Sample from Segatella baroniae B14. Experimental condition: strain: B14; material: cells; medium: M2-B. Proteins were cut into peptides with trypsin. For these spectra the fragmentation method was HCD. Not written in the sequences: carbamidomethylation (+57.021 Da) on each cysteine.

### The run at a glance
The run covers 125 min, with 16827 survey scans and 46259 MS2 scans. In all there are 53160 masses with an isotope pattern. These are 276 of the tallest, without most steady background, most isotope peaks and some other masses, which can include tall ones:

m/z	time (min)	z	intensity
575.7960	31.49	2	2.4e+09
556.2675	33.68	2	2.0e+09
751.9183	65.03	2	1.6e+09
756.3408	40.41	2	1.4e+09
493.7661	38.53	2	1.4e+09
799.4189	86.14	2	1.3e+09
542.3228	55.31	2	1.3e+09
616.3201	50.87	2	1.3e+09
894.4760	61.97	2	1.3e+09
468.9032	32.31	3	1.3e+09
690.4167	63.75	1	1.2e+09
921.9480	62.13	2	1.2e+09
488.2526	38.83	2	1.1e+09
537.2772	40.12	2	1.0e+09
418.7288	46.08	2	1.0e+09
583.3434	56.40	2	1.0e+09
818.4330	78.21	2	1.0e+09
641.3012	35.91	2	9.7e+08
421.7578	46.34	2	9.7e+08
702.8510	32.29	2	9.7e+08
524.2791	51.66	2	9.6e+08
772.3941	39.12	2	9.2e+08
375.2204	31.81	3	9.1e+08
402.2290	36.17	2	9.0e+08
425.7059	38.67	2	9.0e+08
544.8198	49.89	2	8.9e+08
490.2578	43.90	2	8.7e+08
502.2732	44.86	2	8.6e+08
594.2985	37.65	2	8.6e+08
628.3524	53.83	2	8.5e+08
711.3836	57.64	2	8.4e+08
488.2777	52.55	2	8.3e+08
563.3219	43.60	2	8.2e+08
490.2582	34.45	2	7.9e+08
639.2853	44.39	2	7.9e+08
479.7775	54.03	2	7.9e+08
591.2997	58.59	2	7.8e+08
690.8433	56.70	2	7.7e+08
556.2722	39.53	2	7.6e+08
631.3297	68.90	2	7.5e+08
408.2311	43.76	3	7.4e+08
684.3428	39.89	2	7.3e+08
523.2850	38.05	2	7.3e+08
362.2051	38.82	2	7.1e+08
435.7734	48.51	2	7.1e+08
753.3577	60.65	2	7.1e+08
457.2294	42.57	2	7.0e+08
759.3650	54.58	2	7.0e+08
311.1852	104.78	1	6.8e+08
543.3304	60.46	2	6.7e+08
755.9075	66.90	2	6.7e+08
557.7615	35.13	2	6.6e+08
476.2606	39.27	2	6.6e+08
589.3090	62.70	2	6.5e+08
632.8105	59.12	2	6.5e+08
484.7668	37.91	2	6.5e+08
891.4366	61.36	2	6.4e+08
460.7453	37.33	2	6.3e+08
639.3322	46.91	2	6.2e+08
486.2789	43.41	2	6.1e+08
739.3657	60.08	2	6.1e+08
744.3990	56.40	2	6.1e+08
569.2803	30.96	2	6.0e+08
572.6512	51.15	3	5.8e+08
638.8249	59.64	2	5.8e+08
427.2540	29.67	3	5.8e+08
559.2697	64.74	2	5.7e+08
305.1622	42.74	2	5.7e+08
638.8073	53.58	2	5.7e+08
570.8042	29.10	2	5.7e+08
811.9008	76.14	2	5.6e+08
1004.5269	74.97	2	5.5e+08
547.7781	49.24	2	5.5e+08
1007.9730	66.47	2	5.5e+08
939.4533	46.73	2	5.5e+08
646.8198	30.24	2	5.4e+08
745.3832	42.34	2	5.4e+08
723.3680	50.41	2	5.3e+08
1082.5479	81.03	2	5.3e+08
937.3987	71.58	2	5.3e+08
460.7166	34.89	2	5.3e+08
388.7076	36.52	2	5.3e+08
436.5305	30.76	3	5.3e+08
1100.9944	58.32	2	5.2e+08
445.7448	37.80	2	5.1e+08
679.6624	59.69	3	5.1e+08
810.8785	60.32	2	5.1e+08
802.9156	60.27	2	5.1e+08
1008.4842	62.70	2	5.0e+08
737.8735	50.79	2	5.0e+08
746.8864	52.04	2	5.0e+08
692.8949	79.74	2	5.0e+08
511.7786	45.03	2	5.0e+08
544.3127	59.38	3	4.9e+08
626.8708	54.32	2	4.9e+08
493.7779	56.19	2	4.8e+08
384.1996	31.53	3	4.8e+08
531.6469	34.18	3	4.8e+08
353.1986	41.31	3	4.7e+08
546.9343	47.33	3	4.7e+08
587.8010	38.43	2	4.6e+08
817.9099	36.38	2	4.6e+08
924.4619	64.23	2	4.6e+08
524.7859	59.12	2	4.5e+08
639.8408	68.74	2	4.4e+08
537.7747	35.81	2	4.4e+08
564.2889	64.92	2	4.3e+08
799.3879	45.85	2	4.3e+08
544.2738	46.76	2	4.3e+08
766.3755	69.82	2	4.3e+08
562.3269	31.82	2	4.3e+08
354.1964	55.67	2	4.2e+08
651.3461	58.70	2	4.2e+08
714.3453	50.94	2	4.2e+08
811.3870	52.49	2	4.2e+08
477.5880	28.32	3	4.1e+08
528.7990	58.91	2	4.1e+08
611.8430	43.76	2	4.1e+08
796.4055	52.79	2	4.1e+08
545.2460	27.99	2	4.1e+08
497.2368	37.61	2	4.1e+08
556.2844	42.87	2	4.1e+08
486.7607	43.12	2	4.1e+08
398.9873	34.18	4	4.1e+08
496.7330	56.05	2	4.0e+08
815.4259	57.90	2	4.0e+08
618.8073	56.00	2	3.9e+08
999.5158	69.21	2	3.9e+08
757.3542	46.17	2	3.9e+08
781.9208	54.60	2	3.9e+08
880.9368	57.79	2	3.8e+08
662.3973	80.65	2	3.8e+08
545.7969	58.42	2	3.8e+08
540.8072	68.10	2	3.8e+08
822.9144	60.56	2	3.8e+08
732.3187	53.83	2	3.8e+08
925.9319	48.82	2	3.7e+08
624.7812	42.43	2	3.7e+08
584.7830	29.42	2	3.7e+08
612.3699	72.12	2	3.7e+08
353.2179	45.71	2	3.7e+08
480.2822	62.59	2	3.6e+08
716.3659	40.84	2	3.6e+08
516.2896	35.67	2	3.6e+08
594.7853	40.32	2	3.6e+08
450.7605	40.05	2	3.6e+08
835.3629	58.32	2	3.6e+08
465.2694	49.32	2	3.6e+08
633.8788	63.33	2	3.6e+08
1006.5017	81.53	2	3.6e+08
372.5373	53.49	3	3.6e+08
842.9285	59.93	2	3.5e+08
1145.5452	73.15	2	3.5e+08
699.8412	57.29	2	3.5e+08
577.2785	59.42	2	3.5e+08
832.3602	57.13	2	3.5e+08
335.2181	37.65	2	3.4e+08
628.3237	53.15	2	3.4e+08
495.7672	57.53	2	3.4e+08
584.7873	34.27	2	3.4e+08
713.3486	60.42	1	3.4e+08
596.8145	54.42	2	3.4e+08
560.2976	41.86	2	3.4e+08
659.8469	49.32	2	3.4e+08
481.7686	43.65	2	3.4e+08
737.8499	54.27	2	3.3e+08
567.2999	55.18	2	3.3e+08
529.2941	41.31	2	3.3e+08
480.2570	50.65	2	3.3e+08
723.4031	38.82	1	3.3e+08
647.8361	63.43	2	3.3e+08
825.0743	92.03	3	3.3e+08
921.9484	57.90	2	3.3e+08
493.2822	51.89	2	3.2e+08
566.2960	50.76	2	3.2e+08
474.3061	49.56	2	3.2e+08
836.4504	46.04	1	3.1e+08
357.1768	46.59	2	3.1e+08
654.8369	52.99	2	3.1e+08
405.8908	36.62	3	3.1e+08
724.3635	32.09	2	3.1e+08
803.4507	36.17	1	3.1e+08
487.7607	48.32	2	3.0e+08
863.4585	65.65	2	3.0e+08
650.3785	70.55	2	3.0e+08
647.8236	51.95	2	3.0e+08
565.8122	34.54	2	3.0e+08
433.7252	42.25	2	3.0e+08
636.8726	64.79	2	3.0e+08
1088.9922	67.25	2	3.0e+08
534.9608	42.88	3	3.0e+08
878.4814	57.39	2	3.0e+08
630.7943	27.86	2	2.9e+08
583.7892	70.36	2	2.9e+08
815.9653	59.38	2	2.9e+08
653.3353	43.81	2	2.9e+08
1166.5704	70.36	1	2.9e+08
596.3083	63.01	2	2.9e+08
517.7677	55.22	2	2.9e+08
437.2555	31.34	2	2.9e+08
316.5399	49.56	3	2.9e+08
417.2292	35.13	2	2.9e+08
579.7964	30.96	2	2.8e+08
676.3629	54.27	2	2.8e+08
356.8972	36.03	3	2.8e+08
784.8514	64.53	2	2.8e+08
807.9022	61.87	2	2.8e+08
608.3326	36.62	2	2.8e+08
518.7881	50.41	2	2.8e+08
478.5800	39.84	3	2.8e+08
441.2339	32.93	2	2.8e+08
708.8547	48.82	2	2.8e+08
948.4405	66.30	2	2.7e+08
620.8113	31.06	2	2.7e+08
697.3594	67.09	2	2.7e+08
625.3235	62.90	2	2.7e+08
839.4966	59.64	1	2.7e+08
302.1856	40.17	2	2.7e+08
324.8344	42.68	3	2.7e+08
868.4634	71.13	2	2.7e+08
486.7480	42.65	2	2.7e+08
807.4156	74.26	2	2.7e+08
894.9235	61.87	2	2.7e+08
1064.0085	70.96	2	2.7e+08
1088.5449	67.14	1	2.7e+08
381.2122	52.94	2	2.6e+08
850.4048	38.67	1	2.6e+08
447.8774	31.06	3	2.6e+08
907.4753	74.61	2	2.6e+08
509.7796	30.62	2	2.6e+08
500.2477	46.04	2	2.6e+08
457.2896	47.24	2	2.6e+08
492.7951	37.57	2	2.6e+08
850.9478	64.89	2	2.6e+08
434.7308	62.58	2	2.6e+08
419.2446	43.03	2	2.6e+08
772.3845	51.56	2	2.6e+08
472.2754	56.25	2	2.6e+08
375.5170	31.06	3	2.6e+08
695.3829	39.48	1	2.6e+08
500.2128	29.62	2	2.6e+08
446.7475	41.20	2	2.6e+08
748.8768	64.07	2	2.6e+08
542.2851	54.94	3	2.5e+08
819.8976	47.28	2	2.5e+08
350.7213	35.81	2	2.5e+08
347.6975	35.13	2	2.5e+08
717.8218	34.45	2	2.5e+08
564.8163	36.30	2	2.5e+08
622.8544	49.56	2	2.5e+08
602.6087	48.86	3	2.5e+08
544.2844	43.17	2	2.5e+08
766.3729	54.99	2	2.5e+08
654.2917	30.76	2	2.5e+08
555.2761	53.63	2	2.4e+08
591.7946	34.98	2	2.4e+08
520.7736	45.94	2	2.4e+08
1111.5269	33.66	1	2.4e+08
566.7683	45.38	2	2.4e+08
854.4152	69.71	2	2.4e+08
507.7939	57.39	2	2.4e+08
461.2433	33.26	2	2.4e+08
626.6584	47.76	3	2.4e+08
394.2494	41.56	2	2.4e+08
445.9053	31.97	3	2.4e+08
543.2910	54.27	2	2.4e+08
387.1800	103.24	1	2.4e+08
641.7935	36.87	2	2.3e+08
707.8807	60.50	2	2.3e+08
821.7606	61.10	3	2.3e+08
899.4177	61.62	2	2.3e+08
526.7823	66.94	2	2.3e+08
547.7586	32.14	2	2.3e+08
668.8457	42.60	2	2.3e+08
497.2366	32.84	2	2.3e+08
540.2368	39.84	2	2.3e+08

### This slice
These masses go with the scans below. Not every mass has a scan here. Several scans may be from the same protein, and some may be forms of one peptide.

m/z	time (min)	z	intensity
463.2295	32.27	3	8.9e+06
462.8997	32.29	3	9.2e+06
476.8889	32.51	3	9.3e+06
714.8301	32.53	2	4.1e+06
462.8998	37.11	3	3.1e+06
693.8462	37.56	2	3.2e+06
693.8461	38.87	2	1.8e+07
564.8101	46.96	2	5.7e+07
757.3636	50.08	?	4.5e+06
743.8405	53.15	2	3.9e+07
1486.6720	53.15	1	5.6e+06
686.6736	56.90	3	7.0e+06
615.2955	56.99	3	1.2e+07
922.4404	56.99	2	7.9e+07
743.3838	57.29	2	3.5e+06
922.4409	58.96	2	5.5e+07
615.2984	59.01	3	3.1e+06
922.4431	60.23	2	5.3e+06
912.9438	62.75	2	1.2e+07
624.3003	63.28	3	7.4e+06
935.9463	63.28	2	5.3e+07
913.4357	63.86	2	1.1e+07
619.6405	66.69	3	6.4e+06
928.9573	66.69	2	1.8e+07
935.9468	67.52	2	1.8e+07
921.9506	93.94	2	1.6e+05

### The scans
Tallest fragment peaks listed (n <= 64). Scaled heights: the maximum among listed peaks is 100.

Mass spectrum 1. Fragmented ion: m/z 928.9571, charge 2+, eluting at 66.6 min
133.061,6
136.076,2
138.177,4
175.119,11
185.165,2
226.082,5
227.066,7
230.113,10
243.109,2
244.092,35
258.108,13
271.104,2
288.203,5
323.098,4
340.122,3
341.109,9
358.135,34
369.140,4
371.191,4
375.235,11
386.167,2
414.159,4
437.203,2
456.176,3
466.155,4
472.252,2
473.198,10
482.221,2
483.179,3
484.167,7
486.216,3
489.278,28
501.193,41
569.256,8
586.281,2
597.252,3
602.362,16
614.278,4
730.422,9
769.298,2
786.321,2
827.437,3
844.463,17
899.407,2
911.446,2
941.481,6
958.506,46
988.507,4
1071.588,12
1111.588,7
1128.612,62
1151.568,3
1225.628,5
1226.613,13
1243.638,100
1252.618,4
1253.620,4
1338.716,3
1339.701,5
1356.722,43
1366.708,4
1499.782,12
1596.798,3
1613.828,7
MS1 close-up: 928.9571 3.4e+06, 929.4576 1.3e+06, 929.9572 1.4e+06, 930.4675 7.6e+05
Explained peaks: 1243.638 y11, 1128.612 y10, 958.506 y8, 1356.722 y12, 501.193 b4, 244.092 b2, 358.135 b3, 489.278 y4, 844.463 y7, 602.362 y5, 258.108 int(NE[+14.0157]), 1226.613 y11-NH3, 1499.782 y13, 1071.588 y9, 375.235 y3, 175.119 y1, 230.113 int(NE[+14.0157]-CO), 473.198 a4, 730.422 y6, 341.109 b3-NH3, 484.167 b4-NH3, 1613.828 y14, 1111.588 y10-NH3, 227.066 b2-NH3, 941.481 y8-NH3, 1339.701 y12-NH3, 1225.628 y11-H2O, 288.203 y2, 226.082 b2-H2O, 371.191 int(NE[+14.0157]I), 614.278 b5, 486.216 int(NE[+14.0157]ID), 597.252 b5-NH3, 483.179 b4-H2O, 1338.716 y12-H2O, 827.437 y7-NH3, 340.122 b3-H2O, 1596.798 y14-NH3, 586.281 a5, 243.109 int(QN), 472.252 y4-NH3, 786.321 b7, 899.407 b8, 386.167 int(QNE[+14.0157]), 769.298 b7-NH3
First choice: DQNE[+14.0157]IDGLNNQINSLR
Estimated probability: 90%
Source protein: Putative immunoreactive 43 kDa antigen PG32 (PBR_2501, D8DZE1, Segatella baroniae)

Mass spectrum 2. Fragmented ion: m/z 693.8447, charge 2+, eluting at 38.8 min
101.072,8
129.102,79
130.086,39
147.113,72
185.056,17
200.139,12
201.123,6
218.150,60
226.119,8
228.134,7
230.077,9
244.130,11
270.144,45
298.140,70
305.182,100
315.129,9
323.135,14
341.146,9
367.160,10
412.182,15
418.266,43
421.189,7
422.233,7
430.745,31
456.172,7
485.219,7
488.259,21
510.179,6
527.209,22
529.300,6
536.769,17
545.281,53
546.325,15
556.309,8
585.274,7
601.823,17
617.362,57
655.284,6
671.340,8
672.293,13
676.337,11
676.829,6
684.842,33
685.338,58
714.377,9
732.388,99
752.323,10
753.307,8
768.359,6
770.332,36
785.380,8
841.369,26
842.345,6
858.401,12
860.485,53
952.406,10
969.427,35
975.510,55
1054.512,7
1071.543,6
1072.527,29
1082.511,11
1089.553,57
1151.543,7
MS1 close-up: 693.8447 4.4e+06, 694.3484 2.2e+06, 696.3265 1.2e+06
Explained peaks: 305.182 y3, 732.388 y7, 129.102 y1-H2O, 147.113 y1, 298.140 b3, 218.150 y2, 685.338 precursor-NH3²⁺, 1089.553 y10, 617.362 y6, 975.510 y9, 860.485 y8, 545.281 y10²⁺, 270.144 a3, 418.266 y4, 130.086 y1-NH3, 770.332 b7, 969.427 b9, 684.842 precursor-H2O²⁺, 430.745 y8²⁺, 1072.527 y10-NH3, 841.369 b8, 527.209 b5, 488.259 y9²⁺, 185.056 b2, 536.769 y10-NH3²⁺, 601.823 y11²⁺, 546.325 y5, 412.182 b4, 200.139 y2-H2O, 1082.511 b10, 244.130 int(DK), 952.406 b9-NH3, 752.323 b7-H2O, 315.129 int(DAQ), 714.377 y7-H2O, 230.077 int(ND), 753.307 b7-NH3, 101.072 Q immonium, 485.219 b9²⁺, 421.189 b8²⁺, 585.274 b11²⁺, 1054.512 a10, 228.134 int(LN), 422.233 y8-NH3²⁺, 1151.543 b11-H2O, 201.123 y2-NH3, 1071.543 y10-H2O, 529.300 y5-NH3, 510.179 b5-NH3
First choice: SD[-18.0106]LNDKDAQLSAK
Estimated probability: 50%
Next best: S[-18.0106]DLNDKDAQLSAK 35%
Same sequence; the site is what is uncertain.
Source protein: Putative immunoreactive 43 kDa antigen PG32 (PBR_2501, D8DZE1, Segatella baroniae)

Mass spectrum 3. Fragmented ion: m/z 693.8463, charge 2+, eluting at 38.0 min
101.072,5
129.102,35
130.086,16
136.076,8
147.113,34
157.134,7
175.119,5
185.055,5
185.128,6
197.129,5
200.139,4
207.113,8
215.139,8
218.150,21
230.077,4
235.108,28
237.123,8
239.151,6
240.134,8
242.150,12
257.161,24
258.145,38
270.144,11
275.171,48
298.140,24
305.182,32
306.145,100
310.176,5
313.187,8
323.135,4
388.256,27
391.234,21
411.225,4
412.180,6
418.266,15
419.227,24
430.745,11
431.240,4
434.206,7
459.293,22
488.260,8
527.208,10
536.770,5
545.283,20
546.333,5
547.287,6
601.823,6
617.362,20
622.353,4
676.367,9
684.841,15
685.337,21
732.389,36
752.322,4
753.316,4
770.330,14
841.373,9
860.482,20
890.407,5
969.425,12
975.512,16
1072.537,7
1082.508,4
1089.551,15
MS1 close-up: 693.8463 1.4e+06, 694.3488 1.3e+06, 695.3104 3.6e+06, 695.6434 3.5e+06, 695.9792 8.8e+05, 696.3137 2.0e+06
Explained peaks: 732.389 y7, 129.102 y1-H2O, 147.113 y1, 305.182 y3, 298.140 b3, 685.337 precursor-NH3²⁺, 218.150 y2, 617.362 y6, 860.482 y8, 545.283 y10²⁺, 130.086 y1-NH3, 975.512 y9, 418.266 y4, 1089.551 y10, 684.841 precursor-H2O²⁺, 770.330 b7, 969.425 b9, 242.150 int(QL), 430.745 y8²⁺, 270.144 a3, 527.208 b5, 841.373 b8, 488.260 y9²⁺, 313.187 int(AQL), 1072.537 y10-NH3, 412.180 b4, 601.823 y11²⁺, 101.072 Q immonium, 185.055 b2, 536.770 y10-NH3²⁺, 752.322 b7-H2O, 200.139 y2-H2O, 1082.508 b10, 230.077 int(ND)
First choice: SD[-18.0106]LNDKDAQLSAK
Estimated probability: 50%
Next best: S[-18.0106]DLNDKDAQLSAK 35%
Same sequence; the site is what is uncertain.
Source protein: Putative immunoreactive 43 kDa antigen PG32 (PBR_2501, D8DZE1, Segatella baroniae)

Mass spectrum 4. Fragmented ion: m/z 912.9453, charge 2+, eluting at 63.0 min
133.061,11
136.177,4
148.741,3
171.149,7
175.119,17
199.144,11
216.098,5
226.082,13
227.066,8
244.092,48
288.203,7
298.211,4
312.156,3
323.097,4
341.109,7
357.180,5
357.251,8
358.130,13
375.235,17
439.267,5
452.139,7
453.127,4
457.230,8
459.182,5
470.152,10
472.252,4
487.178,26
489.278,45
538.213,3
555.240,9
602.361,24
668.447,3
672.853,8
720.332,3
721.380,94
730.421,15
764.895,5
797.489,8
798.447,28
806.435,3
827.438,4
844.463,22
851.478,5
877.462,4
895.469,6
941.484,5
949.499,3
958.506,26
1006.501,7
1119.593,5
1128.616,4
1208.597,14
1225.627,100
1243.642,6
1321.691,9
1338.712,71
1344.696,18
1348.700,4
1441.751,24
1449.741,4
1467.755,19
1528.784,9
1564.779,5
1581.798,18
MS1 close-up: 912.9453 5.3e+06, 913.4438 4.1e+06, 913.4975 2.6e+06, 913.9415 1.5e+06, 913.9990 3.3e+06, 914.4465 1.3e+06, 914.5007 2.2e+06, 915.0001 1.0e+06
Relative to scan 1, this peptide measures about 32.02 Da lighter. Recurring here: that scan's y2, y3, y4, y5, y6, y7, y8 and y10. Shifted by that mass: that scan's y13 to 1467.755, y14 to 1581.798.
Explained peaks: 1225.627 y11, 1338.712 y12, 244.092 b2, 489.278 y4, 958.506 y8, 487.178 b4, 602.361 y5, 844.463 y7, 1467.755 y13, 1581.798 y14, 175.119 y1, 375.235 y3, 730.421 y6, 1208.597 y11-NH3, 226.082 b2-H2O, 470.152 b4-NH3, 1321.691 y12-NH3, 227.066 b2-NH3, 341.109 b3-NH3, 288.203 y2, 941.484 y8-NH3, 216.098 a2, 1564.779 y14-NH3, 459.182 a4, 472.252 y4-NH3, 827.438 y7-NH3, 1449.741 y13-H2O, 1128.616 y10
First choice: DQNEID[-18.0106]GLNNQINSLR
Estimated probability: 90%
Source protein: Putative immunoreactive 43 kDa antigen PG32 (PBR_2501, D8DZE1, Segatella baroniae)

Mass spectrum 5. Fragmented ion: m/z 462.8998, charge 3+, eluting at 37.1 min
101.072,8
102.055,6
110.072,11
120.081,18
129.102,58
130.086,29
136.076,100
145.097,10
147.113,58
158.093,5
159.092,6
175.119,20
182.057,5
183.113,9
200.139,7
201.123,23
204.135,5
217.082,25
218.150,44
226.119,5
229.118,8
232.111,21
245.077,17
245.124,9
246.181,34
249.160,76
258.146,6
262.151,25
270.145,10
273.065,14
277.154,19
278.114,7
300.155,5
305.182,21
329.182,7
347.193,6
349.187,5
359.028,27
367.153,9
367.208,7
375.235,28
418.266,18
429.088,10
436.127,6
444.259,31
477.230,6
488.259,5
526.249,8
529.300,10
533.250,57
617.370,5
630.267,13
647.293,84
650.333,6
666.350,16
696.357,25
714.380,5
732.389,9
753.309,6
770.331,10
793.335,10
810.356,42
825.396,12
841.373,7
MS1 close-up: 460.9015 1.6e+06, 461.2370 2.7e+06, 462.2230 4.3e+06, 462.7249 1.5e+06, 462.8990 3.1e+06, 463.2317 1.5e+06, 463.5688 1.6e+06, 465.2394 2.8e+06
Explained peaks: 147.113 y1, 129.102 y1-H2O, 533.250 b10-NH3²⁺, 218.150 y2, 130.086 y1-NH3, 201.123 y2-NH3, 305.182 y3, 418.266 y4, 270.145 a3, 770.331 b7, 529.300 y5-NH3, 732.389 y7, 101.072 Q immonium, 841.373 b8, 200.139 y2-H2O, 329.182 int(QLS), 753.309 b7-NH3, 650.333 y12²⁺, 714.380 y7-H2O, 488.259 y9²⁺
First choice: SD[-18.0106]LNDKDAQLSAK
Estimated probability: 65%
Next best: S[-18.0106]DLNDKDAQLSAK 10%; SDLND[-18.0106]KDAQLSAK 5%
Same sequence; the site is what is uncertain.
Source protein: Putative immunoreactive 43 kDa antigen PG32 (PBR_2501, D8DZE1, Segatella baroniae)

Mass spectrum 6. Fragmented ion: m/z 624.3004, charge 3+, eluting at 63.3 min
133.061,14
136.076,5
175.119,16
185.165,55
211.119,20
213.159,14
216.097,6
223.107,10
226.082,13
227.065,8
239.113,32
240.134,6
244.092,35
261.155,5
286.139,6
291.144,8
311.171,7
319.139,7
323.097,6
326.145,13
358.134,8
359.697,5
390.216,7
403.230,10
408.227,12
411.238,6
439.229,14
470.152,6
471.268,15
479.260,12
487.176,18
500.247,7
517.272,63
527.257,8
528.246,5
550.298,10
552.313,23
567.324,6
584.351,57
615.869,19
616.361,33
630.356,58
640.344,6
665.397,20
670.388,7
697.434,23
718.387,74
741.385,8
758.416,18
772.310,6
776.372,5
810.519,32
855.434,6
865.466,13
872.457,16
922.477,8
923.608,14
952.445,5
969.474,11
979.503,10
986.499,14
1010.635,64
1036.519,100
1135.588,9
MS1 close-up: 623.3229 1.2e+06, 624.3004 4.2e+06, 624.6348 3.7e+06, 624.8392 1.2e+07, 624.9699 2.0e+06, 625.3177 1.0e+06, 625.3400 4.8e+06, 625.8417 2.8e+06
Compared with scan 1, this peptide measures about 13.98 Da heavier. Shared peaks include scan 1's b2, b3 and y1.
Explained peaks: 517.272 y4, 630.356 y5, 244.092 b2, 487.176 b4, 758.416 y6, 175.119 y1, 872.457 y7, 986.499 y8, 226.082 b2-H2O, 969.474 y8-NH3, 403.230 y3, 550.298 y9²⁺, 358.134 b3, 227.065 b2-NH3, 741.385 y6-NH3, 500.247 y4-NH3, 286.139 int(IDG), 470.152 b4-NH3, 855.434 y7-NH3, 772.310 b7, 216.097 a2
First choice: DQNEIDGLNNQINS[+27.9949]LR
Estimated probability: 90%
Source protein: Putative immunoreactive 43 kDa antigen PG32 (PBR_2501, D8DZE1, Segatella baroniae)

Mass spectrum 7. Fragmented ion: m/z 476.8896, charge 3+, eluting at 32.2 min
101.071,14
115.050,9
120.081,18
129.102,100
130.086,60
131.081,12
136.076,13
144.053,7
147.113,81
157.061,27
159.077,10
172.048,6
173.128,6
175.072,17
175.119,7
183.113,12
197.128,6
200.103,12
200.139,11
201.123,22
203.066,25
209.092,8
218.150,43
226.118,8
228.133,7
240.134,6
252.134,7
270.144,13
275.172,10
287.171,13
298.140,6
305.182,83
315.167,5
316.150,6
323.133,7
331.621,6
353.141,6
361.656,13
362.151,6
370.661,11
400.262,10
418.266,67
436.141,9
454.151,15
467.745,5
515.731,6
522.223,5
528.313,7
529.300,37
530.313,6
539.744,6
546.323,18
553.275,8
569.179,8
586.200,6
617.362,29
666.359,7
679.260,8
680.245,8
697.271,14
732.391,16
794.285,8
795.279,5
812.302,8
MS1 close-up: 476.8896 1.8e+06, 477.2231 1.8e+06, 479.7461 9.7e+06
Explained peaks: 129.102 y1-H2O, 305.182 y3, 147.113 y1, 418.266 y4, 130.086 y1-NH3, 218.150 y2, 529.300 y5-NH3, 617.362 y6, 203.066 b2, 201.123 y2-NH3, 546.323 y5, 175.072 a2, 732.391 y7, 454.151 int(D[+23.9581]KDA), 101.071 Q immonium, 697.271 b6, 287.171 y3-H2O, 200.103 int(AQ), 131.081 int(SA-CO), 200.139 y2-H2O, 159.077 int(SA), 812.302 b7, 794.285 b7-H2O, 569.179 b5, 679.260 b6-H2O, 680.245 b6-NH3, 528.313 y5-H2O, 228.133 int(LN), 316.150 b3, 298.140 b3-H2O, 795.279 b7-NH3, 315.167 int(KDA)
First choice: SDLNDKDAQLSAK with an aluminium ion in place of three protons (+23.958 Da) (unlocalised)
Estimated probability: 90%
Source protein: Putative immunoreactive 43 kDa antigen PG32 (PBR_2501, D8DZE1, Segatella baroniae)

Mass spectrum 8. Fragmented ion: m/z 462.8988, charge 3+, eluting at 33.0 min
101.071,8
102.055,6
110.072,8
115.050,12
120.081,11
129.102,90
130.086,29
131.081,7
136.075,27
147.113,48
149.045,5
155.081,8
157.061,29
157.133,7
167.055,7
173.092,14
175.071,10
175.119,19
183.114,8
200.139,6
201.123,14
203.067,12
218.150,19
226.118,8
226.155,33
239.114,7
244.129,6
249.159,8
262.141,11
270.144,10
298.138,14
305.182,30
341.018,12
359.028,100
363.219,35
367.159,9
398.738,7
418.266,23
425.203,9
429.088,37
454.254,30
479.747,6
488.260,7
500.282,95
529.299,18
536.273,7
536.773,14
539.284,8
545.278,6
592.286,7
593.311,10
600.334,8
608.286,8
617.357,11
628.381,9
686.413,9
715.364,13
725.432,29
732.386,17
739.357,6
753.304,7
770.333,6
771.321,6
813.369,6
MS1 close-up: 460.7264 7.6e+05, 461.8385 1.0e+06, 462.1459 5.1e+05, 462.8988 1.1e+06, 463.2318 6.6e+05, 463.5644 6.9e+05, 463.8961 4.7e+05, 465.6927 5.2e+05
Explained peaks: none
First choice: no confident match

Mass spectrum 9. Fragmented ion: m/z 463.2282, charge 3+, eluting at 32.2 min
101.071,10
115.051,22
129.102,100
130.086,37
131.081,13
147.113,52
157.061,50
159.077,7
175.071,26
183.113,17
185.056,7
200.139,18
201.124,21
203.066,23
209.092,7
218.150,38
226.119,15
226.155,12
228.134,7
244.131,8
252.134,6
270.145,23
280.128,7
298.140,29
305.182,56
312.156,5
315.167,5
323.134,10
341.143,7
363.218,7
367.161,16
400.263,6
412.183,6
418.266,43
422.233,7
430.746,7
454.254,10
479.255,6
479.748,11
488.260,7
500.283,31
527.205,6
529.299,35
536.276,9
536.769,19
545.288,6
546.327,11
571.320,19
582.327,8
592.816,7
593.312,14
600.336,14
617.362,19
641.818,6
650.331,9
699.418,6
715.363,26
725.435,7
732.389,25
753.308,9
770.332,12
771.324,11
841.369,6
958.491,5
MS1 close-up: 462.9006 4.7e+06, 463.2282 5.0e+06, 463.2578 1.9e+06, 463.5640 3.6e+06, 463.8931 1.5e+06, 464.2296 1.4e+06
Explained peaks: 129.102 y1-H2O, 305.182 y3, 147.113 y1, 418.266 y4, 218.150 y2, 130.086 y1-NH3, 529.299 y5-NH3, 298.140 b3-H2O, 715.363 y7-NH3, 175.071 a2, 732.389 y7, 203.066 b2, 201.124 y2-NH3, 617.362 y6, 536.769 y10²⁺, 200.139 y2-H2O, 593.312 y11²⁺, 600.336 y6-NH3, 131.081 int(SA-CO), 771.324 b7, 479.748 y9-NH3²⁺, 546.327 y5, 101.071 Q immonium, 753.308 b7-H2O, 244.131 int(DK), 488.260 y9²⁺, 422.233 y8-NH3²⁺, 341.143 int(N[-17.0265]DK), 430.746 y8²⁺, 159.077 int(SA), 185.056 b2-H2O, 479.255 y9-H2O²⁺, 641.818 y12-H2O²⁺, 315.167 int(KDA), 958.491 y9-NH3
First choice: SDLN[-17.0265]DKDAQLSAK
Estimated probability: 45%
Next best: SDLNDKDAQ[-17.0265]LSAK 20%
Same sequence; the site is what is uncertain.
Source protein: Putative immunoreactive 43 kDa antigen PG32 (PBR_2501, D8DZE1, Segatella baroniae), if the peptide is right

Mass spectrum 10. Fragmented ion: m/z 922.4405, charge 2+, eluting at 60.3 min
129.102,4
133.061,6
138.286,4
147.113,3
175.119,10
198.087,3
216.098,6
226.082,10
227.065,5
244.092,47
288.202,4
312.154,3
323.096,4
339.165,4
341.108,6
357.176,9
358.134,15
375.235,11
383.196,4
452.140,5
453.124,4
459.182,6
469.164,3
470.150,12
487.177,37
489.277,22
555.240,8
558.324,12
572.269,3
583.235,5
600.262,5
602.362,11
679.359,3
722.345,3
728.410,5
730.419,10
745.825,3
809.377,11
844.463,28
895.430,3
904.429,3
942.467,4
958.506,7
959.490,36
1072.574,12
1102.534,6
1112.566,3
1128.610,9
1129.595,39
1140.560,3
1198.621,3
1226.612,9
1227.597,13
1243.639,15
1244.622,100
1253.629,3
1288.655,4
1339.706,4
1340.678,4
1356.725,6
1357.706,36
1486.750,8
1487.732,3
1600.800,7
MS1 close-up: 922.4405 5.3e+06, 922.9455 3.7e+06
Against scan 1, the neutral mass is about 13.03 Da lighter. Recurring here: scan 1's b3, y1, y2, y3, y4, y5, y6 and y7. Moved by the same mass: that scan's y13 to 1486.750, y14 to 1600.800.
Explained peaks: 1244.622 y11, 244.092 b2, 1129.595 y10, 487.177 b4, 959.490 y8, 1357.706 y12, 844.463 y7, 489.277 y4, 358.134 b3, 1227.597 y11-NH3, 470.150 b4-NH3, 1072.574 y9, 602.362 y5, 375.235 y3, 226.082 b2-H2O, 730.419 y6, 175.119 y1, 357.176 int(NEI), 1226.612 y11-H2O, 1486.750 y13, 1600.800 y14, 341.108 b3-NH3, 459.182 a4, 216.098 a2, 227.065 b2-NH3, 583.235 b5-NH3, 600.262 b5, 942.467 y8-NH3, 288.202 y2, 1339.706 y12-H2O, 1340.678 y12-NH3, 339.165 int(NEI-H2O), 679.359 y12²⁺, 469.164 b4-H2O, 1112.566 y10-NH3, 572.269 a5
First choice: DQNEIDGLN[+0.9840]NQINSLR
Estimated probability: 98%
Source protein: Putative immunoreactive 43 kDa antigen PG32 (PBR_2501, D8DZE1, Segatella baroniae)

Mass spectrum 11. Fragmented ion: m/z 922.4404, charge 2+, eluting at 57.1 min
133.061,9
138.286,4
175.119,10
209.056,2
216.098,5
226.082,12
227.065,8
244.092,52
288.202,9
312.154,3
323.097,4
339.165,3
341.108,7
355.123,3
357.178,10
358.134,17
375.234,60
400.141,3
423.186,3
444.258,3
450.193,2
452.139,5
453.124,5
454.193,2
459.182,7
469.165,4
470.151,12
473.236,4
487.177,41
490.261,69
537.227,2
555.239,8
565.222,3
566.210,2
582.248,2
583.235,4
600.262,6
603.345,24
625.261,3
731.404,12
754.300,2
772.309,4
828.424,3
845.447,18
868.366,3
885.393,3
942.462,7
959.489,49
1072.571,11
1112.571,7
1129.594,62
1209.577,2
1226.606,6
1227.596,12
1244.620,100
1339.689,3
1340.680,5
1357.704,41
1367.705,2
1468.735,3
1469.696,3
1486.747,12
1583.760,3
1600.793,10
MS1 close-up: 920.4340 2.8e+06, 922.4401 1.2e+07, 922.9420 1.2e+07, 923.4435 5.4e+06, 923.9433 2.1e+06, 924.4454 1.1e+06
Same precursor as scan 10, but 3 min earlier. A modification may sit on another residue here, which would move the fragments between the two sites. Shared peaks include scan 10's y3, y8, y9, y10, y11, y12, y13 and y14.
Explained peaks: 1244.620 y11, 490.261 y4, 1129.594 y10, 375.234 y3, 244.092 b2, 959.489 y8, 1357.704 y12, 487.177 b4, 603.345 y5, 845.447 y7, 358.134 b3, 1227.596 y11-NH3, 226.082 b2-H2O, 470.151 b4-NH3, 1486.747 y13, 731.404 y6, 1072.571 y9, 175.119 y1, 357.178 int(NEI), 1600.793 y14, 288.202 y2, 227.065 b2-NH3, 1112.571 y10-NH3, 942.462 y8-NH3, 459.182 a4, 341.108 b3-NH3, 1226.606 y11-H2O, 600.262 b5, 216.098 a2, 1340.680 y12-NH3, 469.165 b4-H2O, 583.235 b5-NH3, 473.236 y4-NH3, 772.309 b7, 885.393 b8, 339.165 int(NEI-H2O), 1468.735 y13-H2O, 1583.760 y14-NH3, 1339.689 y12-H2O, 828.424 y7-NH3, 868.366 b8-NH3, 582.248 b5-H2O, 754.300 b7-H2O
First choice: DQNEIDGLNNQIN[+0.9840]SLR
Estimated probability: 99%
Source protein: Putative immunoreactive 43 kDa antigen PG32 (PBR_2501, D8DZE1, Segatella baroniae)

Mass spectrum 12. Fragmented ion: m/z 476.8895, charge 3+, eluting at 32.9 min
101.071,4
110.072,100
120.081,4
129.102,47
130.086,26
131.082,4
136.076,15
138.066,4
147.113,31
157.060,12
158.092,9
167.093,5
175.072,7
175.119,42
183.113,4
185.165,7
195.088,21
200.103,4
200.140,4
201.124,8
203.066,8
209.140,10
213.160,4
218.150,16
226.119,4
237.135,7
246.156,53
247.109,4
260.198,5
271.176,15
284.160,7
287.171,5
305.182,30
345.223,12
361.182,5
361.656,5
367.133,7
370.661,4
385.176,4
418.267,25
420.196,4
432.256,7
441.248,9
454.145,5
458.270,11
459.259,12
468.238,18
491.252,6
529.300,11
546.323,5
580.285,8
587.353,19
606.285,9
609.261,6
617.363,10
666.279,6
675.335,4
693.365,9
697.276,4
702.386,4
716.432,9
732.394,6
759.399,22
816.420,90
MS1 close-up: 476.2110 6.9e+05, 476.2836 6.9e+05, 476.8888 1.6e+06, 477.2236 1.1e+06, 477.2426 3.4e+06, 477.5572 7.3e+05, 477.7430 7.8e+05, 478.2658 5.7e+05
The same precursor as scan 7. A modification may sit on another residue here, which would move the fragments between the two sites. Recurring here: scan 7's b6, y1, y2, y3, y4, y5, y6 and y7.
Explained peaks: 129.102 y1-H2O, 147.113 y1, 305.182 y3, 130.086 y1-NH3, 418.267 y4, 218.150 y2, 529.300 y5-NH3, 617.363 y6, 201.124 y2-NH3, 732.394 y7, 454.145 b4, 546.323 y5, 287.171 y3-H2O, 697.276 b6, 200.140 y2-H2O, 101.071 Q immonium
First choice: SDLNDKDAQLSAK with an aluminium ion in place of three protons (+23.958 Da) (unlocalised)
Estimated probability: 90%
Source protein: Putative immunoreactive 43 kDa antigen PG32 (PBR_2501, D8DZE1, Segatella baroniae)

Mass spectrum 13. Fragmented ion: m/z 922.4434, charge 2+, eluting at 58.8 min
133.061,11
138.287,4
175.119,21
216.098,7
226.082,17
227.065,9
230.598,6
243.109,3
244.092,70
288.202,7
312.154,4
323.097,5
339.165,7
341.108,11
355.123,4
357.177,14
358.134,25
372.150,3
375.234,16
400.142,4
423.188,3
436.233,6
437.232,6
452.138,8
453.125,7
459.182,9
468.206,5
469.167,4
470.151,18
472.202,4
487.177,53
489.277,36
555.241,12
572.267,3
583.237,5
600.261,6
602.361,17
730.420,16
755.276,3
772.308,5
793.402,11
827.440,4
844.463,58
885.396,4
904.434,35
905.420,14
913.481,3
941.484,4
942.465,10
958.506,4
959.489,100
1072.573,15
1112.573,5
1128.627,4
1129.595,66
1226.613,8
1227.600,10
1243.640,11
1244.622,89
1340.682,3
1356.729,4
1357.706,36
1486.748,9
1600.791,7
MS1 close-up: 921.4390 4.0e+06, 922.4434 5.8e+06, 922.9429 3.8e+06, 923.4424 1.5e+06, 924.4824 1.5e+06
Same precursor as scan 10. Shared peaks include that scan's y7, y8, y9, y10, y11, y12, y13 and y14.
Explained peaks: 959.489 y8, 1244.622 y11, 244.092 b2, 1129.595 y10, 844.463 y7, 487.177 b4, 1357.706 y12, 489.277 y4, 358.134 b3, 175.119 y1, 470.151 b4-NH3, 226.082 b2-H2O, 602.361 y5, 730.420 y6, 375.234 y3, 1072.573 y9, 357.177 int(NEI), 341.108 b3-NH3, 1227.600 y11-NH3, 942.465 y8-NH3, 459.182 a4, 227.065 b2-NH3, 1486.748 y13, 1226.613 y11-H2O, 216.098 a2, 288.202 y2, 339.165 int(NEI-H2O), 1600.791 y14, 600.261 b5, 1112.573 y10-NH3, 583.237 b5-NH3, 772.308 b7, 469.167 b4-H2O, 827.440 y7-NH3, 472.202 int(NEID), 941.484 y8-H2O, 885.396 b8, 1340.682 y12-NH3, 243.109 int(QN), 572.267 a5, 372.150 int(QNE)
First choice: DQNEIDGLN[+0.9840]NQINSLR
Estimated probability: 99%
Source protein: Putative immunoreactive 43 kDa antigen PG32 (PBR_2501, D8DZE1, Segatella baroniae)

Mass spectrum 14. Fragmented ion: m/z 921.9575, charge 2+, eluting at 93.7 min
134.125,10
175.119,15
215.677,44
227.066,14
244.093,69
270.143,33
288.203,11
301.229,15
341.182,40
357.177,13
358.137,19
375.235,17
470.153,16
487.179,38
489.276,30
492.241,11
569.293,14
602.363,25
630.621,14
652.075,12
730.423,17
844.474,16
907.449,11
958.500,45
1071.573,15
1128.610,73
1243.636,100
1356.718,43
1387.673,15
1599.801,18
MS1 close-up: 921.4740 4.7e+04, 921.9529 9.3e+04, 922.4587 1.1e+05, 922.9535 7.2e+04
Against scan 11, the neutral mass is about 0.97 Da lighter. The peaks in common include that scan's b2, b3, b4, y1, y2 and y3. Shifted by that mass: scan 11's y6 to 730.423, y7 to 844.474, y10 to 1128.610, y11 to 1243.636, y12 to 1356.718.
Explained peaks: 1243.636 y11, 1128.610 y10, 244.093 b2, 958.500 y8, 1356.718 y12, 487.179 b4, 489.276 y4, 602.363 y5, 358.137 b3, 1599.801 y14, 730.423 y6, 375.235 y3, 470.153 b4-NH3, 844.474 y7, 175.119 y1, 1071.573 y9, 227.066 b2-NH3, 357.177 int(NEI), 288.203 y2
First choice: DQNEIDGLNNQINSLR
Estimated probability: 90%
Source protein: Putative immunoreactive 43 kDa antigen PG32 (PBR_2501, D8DZE1, Segatella baroniae)

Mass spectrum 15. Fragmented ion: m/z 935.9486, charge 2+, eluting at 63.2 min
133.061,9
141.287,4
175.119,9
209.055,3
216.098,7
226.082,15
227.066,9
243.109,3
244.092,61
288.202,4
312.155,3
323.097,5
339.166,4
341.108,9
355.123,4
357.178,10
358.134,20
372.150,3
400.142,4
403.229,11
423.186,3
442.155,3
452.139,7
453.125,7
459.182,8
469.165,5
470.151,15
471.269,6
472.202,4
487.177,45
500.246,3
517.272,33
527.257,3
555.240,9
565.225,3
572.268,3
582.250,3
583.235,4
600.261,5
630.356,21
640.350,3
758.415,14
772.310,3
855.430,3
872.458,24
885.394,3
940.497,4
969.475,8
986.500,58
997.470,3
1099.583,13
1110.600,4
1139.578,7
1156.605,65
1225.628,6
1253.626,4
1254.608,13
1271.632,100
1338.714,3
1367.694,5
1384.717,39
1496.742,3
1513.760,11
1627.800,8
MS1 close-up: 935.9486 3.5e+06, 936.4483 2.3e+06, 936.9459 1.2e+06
The same neutral mass as scan 6, in a different charge state and at about the same time. Shared peaks include scan 6's b7, y1, y3, y4, y5, y6, y7 and y8.
Explained peaks: 1271.632 y11, 1156.605 y10, 244.092 b2, 986.500 y8, 487.177 b4, 1384.717 y12, 517.272 y4, 872.458 y7, 630.356 y5, 358.134 b3, 470.151 b4-NH3, 226.082 b2-H2O, 758.415 y6, 1099.583 y9, 1254.608 y11-NH3, 403.229 y3, 1513.760 y13, 357.178 int(NEI), 175.119 y1, 341.108 b3-NH3, 227.066 b2-NH3, 459.182 a4, 1627.800 y14, 969.475 y8-NH3, 1139.578 y10-NH3, 216.098 a2, 600.261 b5, 1367.694 y12-NH3, 469.165 b4-H2O, 583.235 b5-NH3, 472.202 int(NEID), 1253.626 y11-H2O, 339.166 int(NEI-H2O), 288.202 y2, 772.310 b7, 500.246 y4-NH3, 855.430 y7-NH3, 372.150 int(QNE), 243.109 int(QN), 582.250 b5-H2O, 572.268 a5, 1496.742 y13-NH3, 885.394 b8
First choice: DQNEIDGLNNQINS[+27.9949]LR
Estimated probability: 90%
Source protein: Putative immunoreactive 43 kDa antigen PG32 (PBR_2501, D8DZE1, Segatella baroniae)

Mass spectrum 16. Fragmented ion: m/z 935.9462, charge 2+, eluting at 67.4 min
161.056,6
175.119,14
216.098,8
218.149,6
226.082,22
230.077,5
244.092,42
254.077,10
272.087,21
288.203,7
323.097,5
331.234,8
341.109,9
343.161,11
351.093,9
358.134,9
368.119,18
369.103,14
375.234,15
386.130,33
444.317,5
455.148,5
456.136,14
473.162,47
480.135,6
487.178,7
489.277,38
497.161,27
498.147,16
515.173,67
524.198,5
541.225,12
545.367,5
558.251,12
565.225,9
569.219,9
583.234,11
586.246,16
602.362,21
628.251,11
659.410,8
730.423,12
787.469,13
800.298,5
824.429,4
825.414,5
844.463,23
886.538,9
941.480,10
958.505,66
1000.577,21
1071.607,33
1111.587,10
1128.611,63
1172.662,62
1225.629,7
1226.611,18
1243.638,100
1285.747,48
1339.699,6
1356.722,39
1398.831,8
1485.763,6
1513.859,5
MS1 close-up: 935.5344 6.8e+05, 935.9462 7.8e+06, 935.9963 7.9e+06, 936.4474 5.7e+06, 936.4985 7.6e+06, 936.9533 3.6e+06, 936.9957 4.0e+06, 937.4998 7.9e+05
Relative to scan 14, this peptide measures about 27.98 Da heavier. Recurring here: that scan's y4, y5, y6, y7, y8, y10, y11 and y12.
Explained peaks: 1243.638 y11, 515.173 b4, 958.505 y8, 1128.611 y10, 244.092 a2, 1356.722 y12, 489.277 y4, 386.130 b3, 497.161 b4-H2O, 844.463 y7, 272.087 b2, 602.362 y5, 1226.611 y11-NH3, 368.119 b3-H2O, 498.147 b4-NH3, 375.234 y3, 369.103 b3-NH3, 175.119 y1, 730.423 y6, 628.251 b5, 254.077 b2-H2O, 941.480 y8-NH3, 1111.587 y10-NH3, 358.134 a3, 487.178 a4, 1225.629 y11-H2O, 288.203 y2, 1339.699 y12-NH3, 1485.763 y13, 800.298 b7
First choice: [+27.9949]-DQNEIDGLNNQINSLR
Estimated probability: 50%
Source protein: Putative immunoreactive 43 kDa antigen PG32 (PBR_2501, D8DZE1, Segatella baroniae), if the peptide is right

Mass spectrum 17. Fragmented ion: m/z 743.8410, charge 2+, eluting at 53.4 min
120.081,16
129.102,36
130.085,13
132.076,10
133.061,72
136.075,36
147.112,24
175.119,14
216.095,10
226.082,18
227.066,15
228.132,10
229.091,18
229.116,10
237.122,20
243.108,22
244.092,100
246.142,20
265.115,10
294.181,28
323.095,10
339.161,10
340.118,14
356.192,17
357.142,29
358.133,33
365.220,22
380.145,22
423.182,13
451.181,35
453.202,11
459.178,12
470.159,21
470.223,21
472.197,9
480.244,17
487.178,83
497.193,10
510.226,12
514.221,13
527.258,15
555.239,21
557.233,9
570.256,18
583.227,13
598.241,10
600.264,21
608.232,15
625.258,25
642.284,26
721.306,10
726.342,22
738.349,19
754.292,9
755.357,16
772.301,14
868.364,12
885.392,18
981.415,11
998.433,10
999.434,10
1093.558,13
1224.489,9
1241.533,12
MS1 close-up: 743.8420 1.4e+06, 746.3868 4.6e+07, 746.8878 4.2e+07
Compared with scan 14, this peptide measures about 356.23 Da lighter. Shared peaks include that scan's b2, b3 and b4.
Explained peaks: 244.092 b2, 487.178 b4, 133.061 y1, 358.133 b3, 243.108 int(QN), 600.264 b5, 246.142 y2, 226.082 b2-H2O, 229.091 int(NN), 885.392 b8, 356.192 y3-H2O, 755.357 y7-NH3, 227.066 b2-NH3, 772.301 b7, 583.227 b5-NH3, 1241.533 b11, 868.364 b8-NH3, 981.415 b9-H2O, 228.132 y2-H2O, 999.434 b9, 216.095 a2, 229.116 y2-NH3, 754.292 b7-H2O
First choice: DQNEIDGLNNQIN
Estimated probability: 99%
Source protein: Putative immunoreactive 43 kDa antigen PG32 (PBR_2501, D8DZE1, Segatella baroniae)

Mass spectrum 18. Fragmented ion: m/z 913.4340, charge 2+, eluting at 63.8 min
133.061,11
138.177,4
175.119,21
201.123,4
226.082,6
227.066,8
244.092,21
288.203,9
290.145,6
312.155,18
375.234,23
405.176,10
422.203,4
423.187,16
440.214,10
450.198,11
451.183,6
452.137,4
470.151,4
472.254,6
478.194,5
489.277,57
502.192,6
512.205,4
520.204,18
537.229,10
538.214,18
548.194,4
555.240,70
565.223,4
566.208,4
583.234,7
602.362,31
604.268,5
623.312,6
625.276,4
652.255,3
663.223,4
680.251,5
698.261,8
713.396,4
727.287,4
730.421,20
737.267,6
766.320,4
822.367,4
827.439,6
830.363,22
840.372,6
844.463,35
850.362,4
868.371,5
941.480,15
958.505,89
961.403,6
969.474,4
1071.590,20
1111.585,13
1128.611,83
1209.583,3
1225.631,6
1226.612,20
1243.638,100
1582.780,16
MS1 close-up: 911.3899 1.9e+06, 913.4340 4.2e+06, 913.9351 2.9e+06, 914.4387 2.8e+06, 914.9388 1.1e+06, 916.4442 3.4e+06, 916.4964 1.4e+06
Against scan 14, the neutral mass is about 17.05 Da lighter. Shared peaks include that scan's y4, y5, y6, y7, y8, y9, y10 and y11. Moved by the same mass: scan 14's y14 to 1582.780.
Explained peaks: 1243.638 y11, 958.505 y8, 1128.611 y10, 555.240 a5, 489.277 y4, 844.463 y7, 602.362 y5, 375.234 y3, 175.119 y1, 244.092 b2, 730.421 y6, 1226.612 y11-NH3, 1071.590 y9, 1582.780 y14, 941.480 y8-NH3, 1111.585 y10-NH3, 288.203 y2, 227.066 b2-NH3, 698.261 b6, 583.234 b5, 840.372 a8, 1225.631 y11-H2O, 226.082 b2-H2O, 472.254 y4-NH3, 737.267 b7-H2O, 827.439 y7-NH3, 680.251 b6-H2O, 868.371 b8, 713.396 y6-NH3, 452.137 b4-H2O, 565.223 b5-H2O, 201.123 int(SL), 470.151 b4, 566.208 b5-NH3, 850.362 b8-H2O
First choice: DQN[-17.0265]EIDGLNNQINSLR
Estimated probability: 75%
Source protein: Putative immunoreactive 43 kDa antigen PG32 (PBR_2501, D8DZE1, Segatella baroniae), if the peptide is right

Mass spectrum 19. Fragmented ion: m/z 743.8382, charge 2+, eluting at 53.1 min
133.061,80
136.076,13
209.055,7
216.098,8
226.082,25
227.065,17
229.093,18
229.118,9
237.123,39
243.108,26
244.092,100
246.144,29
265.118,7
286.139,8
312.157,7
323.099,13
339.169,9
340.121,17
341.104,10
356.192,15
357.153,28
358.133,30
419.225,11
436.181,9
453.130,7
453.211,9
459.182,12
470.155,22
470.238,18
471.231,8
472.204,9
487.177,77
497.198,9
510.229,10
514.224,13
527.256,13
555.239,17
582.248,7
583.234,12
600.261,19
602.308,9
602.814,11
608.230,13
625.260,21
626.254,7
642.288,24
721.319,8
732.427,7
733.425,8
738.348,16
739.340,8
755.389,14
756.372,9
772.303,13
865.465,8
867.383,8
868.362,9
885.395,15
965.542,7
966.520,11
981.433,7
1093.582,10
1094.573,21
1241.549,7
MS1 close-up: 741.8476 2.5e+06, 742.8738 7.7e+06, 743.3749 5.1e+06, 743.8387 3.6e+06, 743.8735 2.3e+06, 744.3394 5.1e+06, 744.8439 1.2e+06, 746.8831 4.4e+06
Same precursor as scan 17 and at about the same time. Shared peaks include scan 17's b3, b4, b5, b7, b8, b11, y1 and y2.
Explained peaks: 244.092 b2, 133.061 y1, 487.177 b4, 358.133 b3, 246.144 y2, 357.153 int(NNQ), 243.108 int(QN), 226.082 b2-H2O, 470.155 b4-NH3, 600.261 b5, 229.093 int(NN), 470.238 y4-H2O, 340.121 b3-H2O, 227.065 b2-NH3, 356.192 y3-H2O, 885.395 b8, 772.303 b7, 459.182 a4, 583.234 b5-NH3, 341.104 b3-NH3, 229.118 y2-NH3, 868.362 b8-NH3, 472.204 int(NEID), 216.098 a2, 286.139 int(IDG), 867.383 b8-H2O, 981.433 b9-H2O, 1241.549 b11, 582.248 b5-H2O
First choice: DQNEIDGLNNQIN
Estimated probability: 99%
Source protein: Putative immunoreactive 43 kDa antigen PG32 (PBR_2501, D8DZE1, Segatella baroniae)

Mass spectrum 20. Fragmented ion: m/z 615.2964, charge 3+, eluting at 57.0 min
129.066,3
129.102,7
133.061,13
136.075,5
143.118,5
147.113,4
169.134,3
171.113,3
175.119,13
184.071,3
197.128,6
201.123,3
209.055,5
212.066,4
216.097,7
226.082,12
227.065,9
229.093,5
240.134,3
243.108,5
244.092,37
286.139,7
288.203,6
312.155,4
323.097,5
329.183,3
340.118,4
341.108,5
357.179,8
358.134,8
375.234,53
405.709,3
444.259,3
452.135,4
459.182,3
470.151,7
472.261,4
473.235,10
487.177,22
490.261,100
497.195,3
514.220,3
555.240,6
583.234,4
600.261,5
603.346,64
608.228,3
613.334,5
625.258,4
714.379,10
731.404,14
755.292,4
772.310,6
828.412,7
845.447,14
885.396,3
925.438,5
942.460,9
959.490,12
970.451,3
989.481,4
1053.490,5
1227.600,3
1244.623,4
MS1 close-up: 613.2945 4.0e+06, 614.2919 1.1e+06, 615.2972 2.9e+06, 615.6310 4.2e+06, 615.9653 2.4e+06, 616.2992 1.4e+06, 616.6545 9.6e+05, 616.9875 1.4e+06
The same neutral mass as scan 10, in a different charge state, but 3 min earlier. A modification may sit on another residue here, which would move the fragments between the two sites. The peaks in common include scan 10's b3, b4, b5, y1, y2, y3, y8 and y11.
Explained peaks: 490.261 y4, 603.346 y5, 375.234 y3, 244.092 b2, 487.177 b4, 845.447 y7, 731.404 y6, 175.119 y1, 226.082 b2-H2O, 959.490 y8, 473.235 y4-NH3, 714.379 y6-NH3, 942.460 y8-NH3, 227.065 b2-NH3, 358.134 b3, 357.179 int(NEI), 216.097 a2, 286.139 int(IDG), 470.151 b4-NH3, 772.310 b7, 288.203 y2, 600.261 b5, 143.118 int(GL-CO), 243.108 int(QN), 229.093 int(NN), 341.108 b3-NH3, 1244.623 y11, 583.234 b5-NH3, 459.182 a4, 171.113 int(GL), 201.123 int(SL), 885.396 b8, 1227.600 y11-NH3
First choice: DQNEIDGLNNQIN[+0.9840]SLR
Estimated probability: 99%
Source protein: Putative immunoreactive 43 kDa antigen PG32 (PBR_2501, D8DZE1, Segatella baroniae)

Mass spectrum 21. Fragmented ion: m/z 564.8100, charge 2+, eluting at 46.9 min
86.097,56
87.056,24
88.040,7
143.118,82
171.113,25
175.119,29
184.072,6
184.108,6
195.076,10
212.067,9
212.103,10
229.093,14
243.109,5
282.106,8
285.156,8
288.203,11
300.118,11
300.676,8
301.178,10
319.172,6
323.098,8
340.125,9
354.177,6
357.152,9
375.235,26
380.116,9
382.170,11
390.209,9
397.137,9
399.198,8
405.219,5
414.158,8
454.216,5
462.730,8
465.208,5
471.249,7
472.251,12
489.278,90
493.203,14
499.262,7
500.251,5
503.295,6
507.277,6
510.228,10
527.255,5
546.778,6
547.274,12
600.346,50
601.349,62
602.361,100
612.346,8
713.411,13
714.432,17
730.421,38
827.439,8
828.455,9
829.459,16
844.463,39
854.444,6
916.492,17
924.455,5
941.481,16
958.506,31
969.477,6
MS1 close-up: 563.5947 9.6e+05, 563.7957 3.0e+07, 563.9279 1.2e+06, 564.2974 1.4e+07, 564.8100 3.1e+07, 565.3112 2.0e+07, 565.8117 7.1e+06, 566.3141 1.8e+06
Compared with scan 14, the neutral mass is about 714.30 Da lighter. The peaks in common include scan 14's y1, y2, y3, y4, y5, y6, y7 and y8.
Explained peaks: 602.361 y5, 489.278 y4, 143.118 a2, 86.097 L/I immonium, 844.463 y7, 730.421 y6, 958.506 y8, 175.119 y1, 375.235 y3, 171.113 b2, 87.056 N immonium, 941.481 y8-NH3, 229.093 int(NN), 472.251 y4-NH3, 382.170 b4-NH3, 288.203 y2, 510.228 b5-NH3, 357.152 int(NNQ), 827.439 y7-NH3, 399.198 b4, 285.156 b3, 499.262 a5, 243.109 int(NQ), 527.255 b5
First choice: GLNNQINSLR
Estimated probability: 99%
Source protein: Putative immunoreactive 43 kDa antigen PG32 (PBR_2501, D8DZE1, Segatella baroniae)

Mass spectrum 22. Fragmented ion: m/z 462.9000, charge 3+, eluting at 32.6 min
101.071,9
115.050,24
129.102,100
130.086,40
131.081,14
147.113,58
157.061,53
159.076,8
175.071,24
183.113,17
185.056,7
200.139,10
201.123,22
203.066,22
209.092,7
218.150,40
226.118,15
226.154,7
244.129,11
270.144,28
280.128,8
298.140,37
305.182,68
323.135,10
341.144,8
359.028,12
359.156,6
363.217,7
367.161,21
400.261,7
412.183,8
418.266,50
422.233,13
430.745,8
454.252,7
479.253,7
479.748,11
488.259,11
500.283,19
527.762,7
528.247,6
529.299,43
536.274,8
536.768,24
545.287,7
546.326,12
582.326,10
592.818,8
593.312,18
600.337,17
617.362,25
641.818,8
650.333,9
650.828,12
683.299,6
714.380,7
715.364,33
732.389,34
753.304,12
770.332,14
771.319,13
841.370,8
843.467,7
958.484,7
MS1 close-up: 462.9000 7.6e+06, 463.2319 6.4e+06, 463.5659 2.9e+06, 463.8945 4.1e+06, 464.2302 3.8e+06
Explained peaks: none
First choice: unidentified

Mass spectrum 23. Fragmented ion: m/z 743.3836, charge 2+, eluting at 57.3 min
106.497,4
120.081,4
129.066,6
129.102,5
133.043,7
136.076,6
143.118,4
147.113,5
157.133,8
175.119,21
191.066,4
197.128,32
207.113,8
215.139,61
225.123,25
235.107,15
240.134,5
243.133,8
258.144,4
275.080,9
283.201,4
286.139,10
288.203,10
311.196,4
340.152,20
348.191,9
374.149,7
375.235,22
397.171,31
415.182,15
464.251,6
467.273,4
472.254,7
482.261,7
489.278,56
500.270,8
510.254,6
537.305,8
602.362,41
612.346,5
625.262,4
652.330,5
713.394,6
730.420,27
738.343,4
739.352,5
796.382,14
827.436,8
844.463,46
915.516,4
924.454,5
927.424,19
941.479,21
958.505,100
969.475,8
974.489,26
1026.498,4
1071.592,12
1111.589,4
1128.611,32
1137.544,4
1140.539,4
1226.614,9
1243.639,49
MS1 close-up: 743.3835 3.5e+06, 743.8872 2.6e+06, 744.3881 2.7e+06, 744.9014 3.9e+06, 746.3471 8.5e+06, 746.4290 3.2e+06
Compared with scan 21, the neutral mass is about 357.15 Da heavier. Recurring here: scan 21's y1, y2, y3, y4, y5, y6, y7 and y8.
Explained peaks: 958.505 y8, 215.139 a2, 489.278 y4, 1243.639 y11, 844.463 y7, 602.362 y5, 1128.611 y10, 397.171 b4-H2O, 730.420 y6, 225.123 b2-H2O, 375.235 y3, 941.479 y8-NH3, 175.119 y1, 340.152 b3-H2O, 415.182 b4, 1071.592 y9, 288.203 y2, 286.139 int(IDG), 1226.614 y11-NH3, 827.436 y7-NH3, 243.133 b2, 472.254 y4-NH3, 510.254 b5-H2O, 713.394 y6-NH3, 738.343 b7-H2O, 1111.589 y10-NH3
First choice: EIDGLNNQINSLR
Estimated probability: 99%
Source protein: Putative immunoreactive 43 kDa antigen PG32 (PBR_2501, D8DZE1, Segatella baroniae)

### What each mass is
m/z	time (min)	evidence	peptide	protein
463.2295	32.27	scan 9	SDLN[-17.0265]DKDAQLSAK (only a guess)	Putative immunoreactive 43 kDa antigen PG32 (D8DZE1), if the peptide is right
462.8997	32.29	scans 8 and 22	unlabelled	-
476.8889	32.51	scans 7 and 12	SDLNDKDAQLSAK, carrying an aluminium ion in place of three protons (+23.958 Da) at an undetermined site	Putative immunoreactive 43 kDa antigen PG32 (D8DZE1)
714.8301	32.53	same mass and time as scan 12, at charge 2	SDLNDKDAQLSAK with an aluminium ion in place of three protons (+23.958 Da) (unlocalised)	Putative immunoreactive 43 kDa antigen PG32 (D8DZE1)
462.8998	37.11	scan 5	SD[-18.0106]LNDKDAQLSAK (site uncertain)	Putative immunoreactive 43 kDa antigen PG32 (D8DZE1)
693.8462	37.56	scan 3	SD[-18.0106]LNDKDAQLSAK (site uncertain)	Putative immunoreactive 43 kDa antigen PG32 (D8DZE1)
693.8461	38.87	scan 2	SD[-18.0106]LNDKDAQLSAK (site uncertain)	Putative immunoreactive 43 kDa antigen PG32 (D8DZE1)
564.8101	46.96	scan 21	GLNNQINSLR	Putative immunoreactive 43 kDa antigen PG32 (D8DZE1)
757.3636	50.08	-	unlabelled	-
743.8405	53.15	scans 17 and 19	DQNEIDGLNNQIN	Putative immunoreactive 43 kDa antigen PG32 (D8DZE1)
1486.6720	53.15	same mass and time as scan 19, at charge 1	DQNEIDGLNNQIN	Putative immunoreactive 43 kDa antigen PG32 (D8DZE1)
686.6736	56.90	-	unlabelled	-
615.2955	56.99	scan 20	DQNEIDGLNNQIN[+0.9840]SLR	Putative immunoreactive 43 kDa antigen PG32 (D8DZE1)
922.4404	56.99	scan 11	DQNEIDGLNNQIN[+0.9840]SLR	Putative immunoreactive 43 kDa antigen PG32 (D8DZE1)
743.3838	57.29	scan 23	EIDGLNNQINSLR	Putative immunoreactive 43 kDa antigen PG32 (D8DZE1)
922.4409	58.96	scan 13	DQNEIDGLN[+0.9840]NQINSLR	Putative immunoreactive 43 kDa antigen PG32 (D8DZE1)
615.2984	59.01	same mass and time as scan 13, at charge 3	DQNEIDGLN[+0.9840]NQINSLR	Putative immunoreactive 43 kDa antigen PG32 (D8DZE1)
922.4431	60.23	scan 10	DQNEIDGLN[+0.9840]NQINSLR	Putative immunoreactive 43 kDa antigen PG32 (D8DZE1)
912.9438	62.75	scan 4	DQNEID[-18.0106]GLNNQINSLR	Putative immunoreactive 43 kDa antigen PG32 (D8DZE1)
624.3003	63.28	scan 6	DQNEIDGLNNQINS[+27.9949]LR	Putative immunoreactive 43 kDa antigen PG32 (D8DZE1)
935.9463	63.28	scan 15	DQNEIDGLNNQINS[+27.9949]LR	Putative immunoreactive 43 kDa antigen PG32 (D8DZE1)
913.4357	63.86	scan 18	DQN[-17.0265]EIDGLNNQINSLR (uncertain)	Putative immunoreactive 43 kDa antigen PG32 (D8DZE1), if the peptide is right
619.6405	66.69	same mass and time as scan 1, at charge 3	DQNE[+14.0157]IDGLNNQINSLR	Putative immunoreactive 43 kDa antigen PG32 (D8DZE1)
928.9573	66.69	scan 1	DQNE[+14.0157]IDGLNNQINSLR	Putative immunoreactive 43 kDa antigen PG32 (D8DZE1)
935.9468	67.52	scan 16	[+27.9949]-DQNEIDGLNNQINSLR (uncertain)	Putative immunoreactive 43 kDa antigen PG32 (D8DZE1), if the peptide is right
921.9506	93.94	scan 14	DQNEIDGLNNQINSLR	Putative immunoreactive 43 kDa antigen PG32 (D8DZE1)

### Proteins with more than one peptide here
- Scans 1, 2, 3, 4, 5, 6, 7, 10, 11, 12, 13, 14, 15, 17, 19, 20, 21 and 23: 5 peptides of Putative immunoreactive 43 kDa antigen PG32 (PBR_2501, D8DZE1, Segatella baroniae). These scans cover residues 217-245 of its 378 residues. Scans 9, 16 and 18 may belong here too.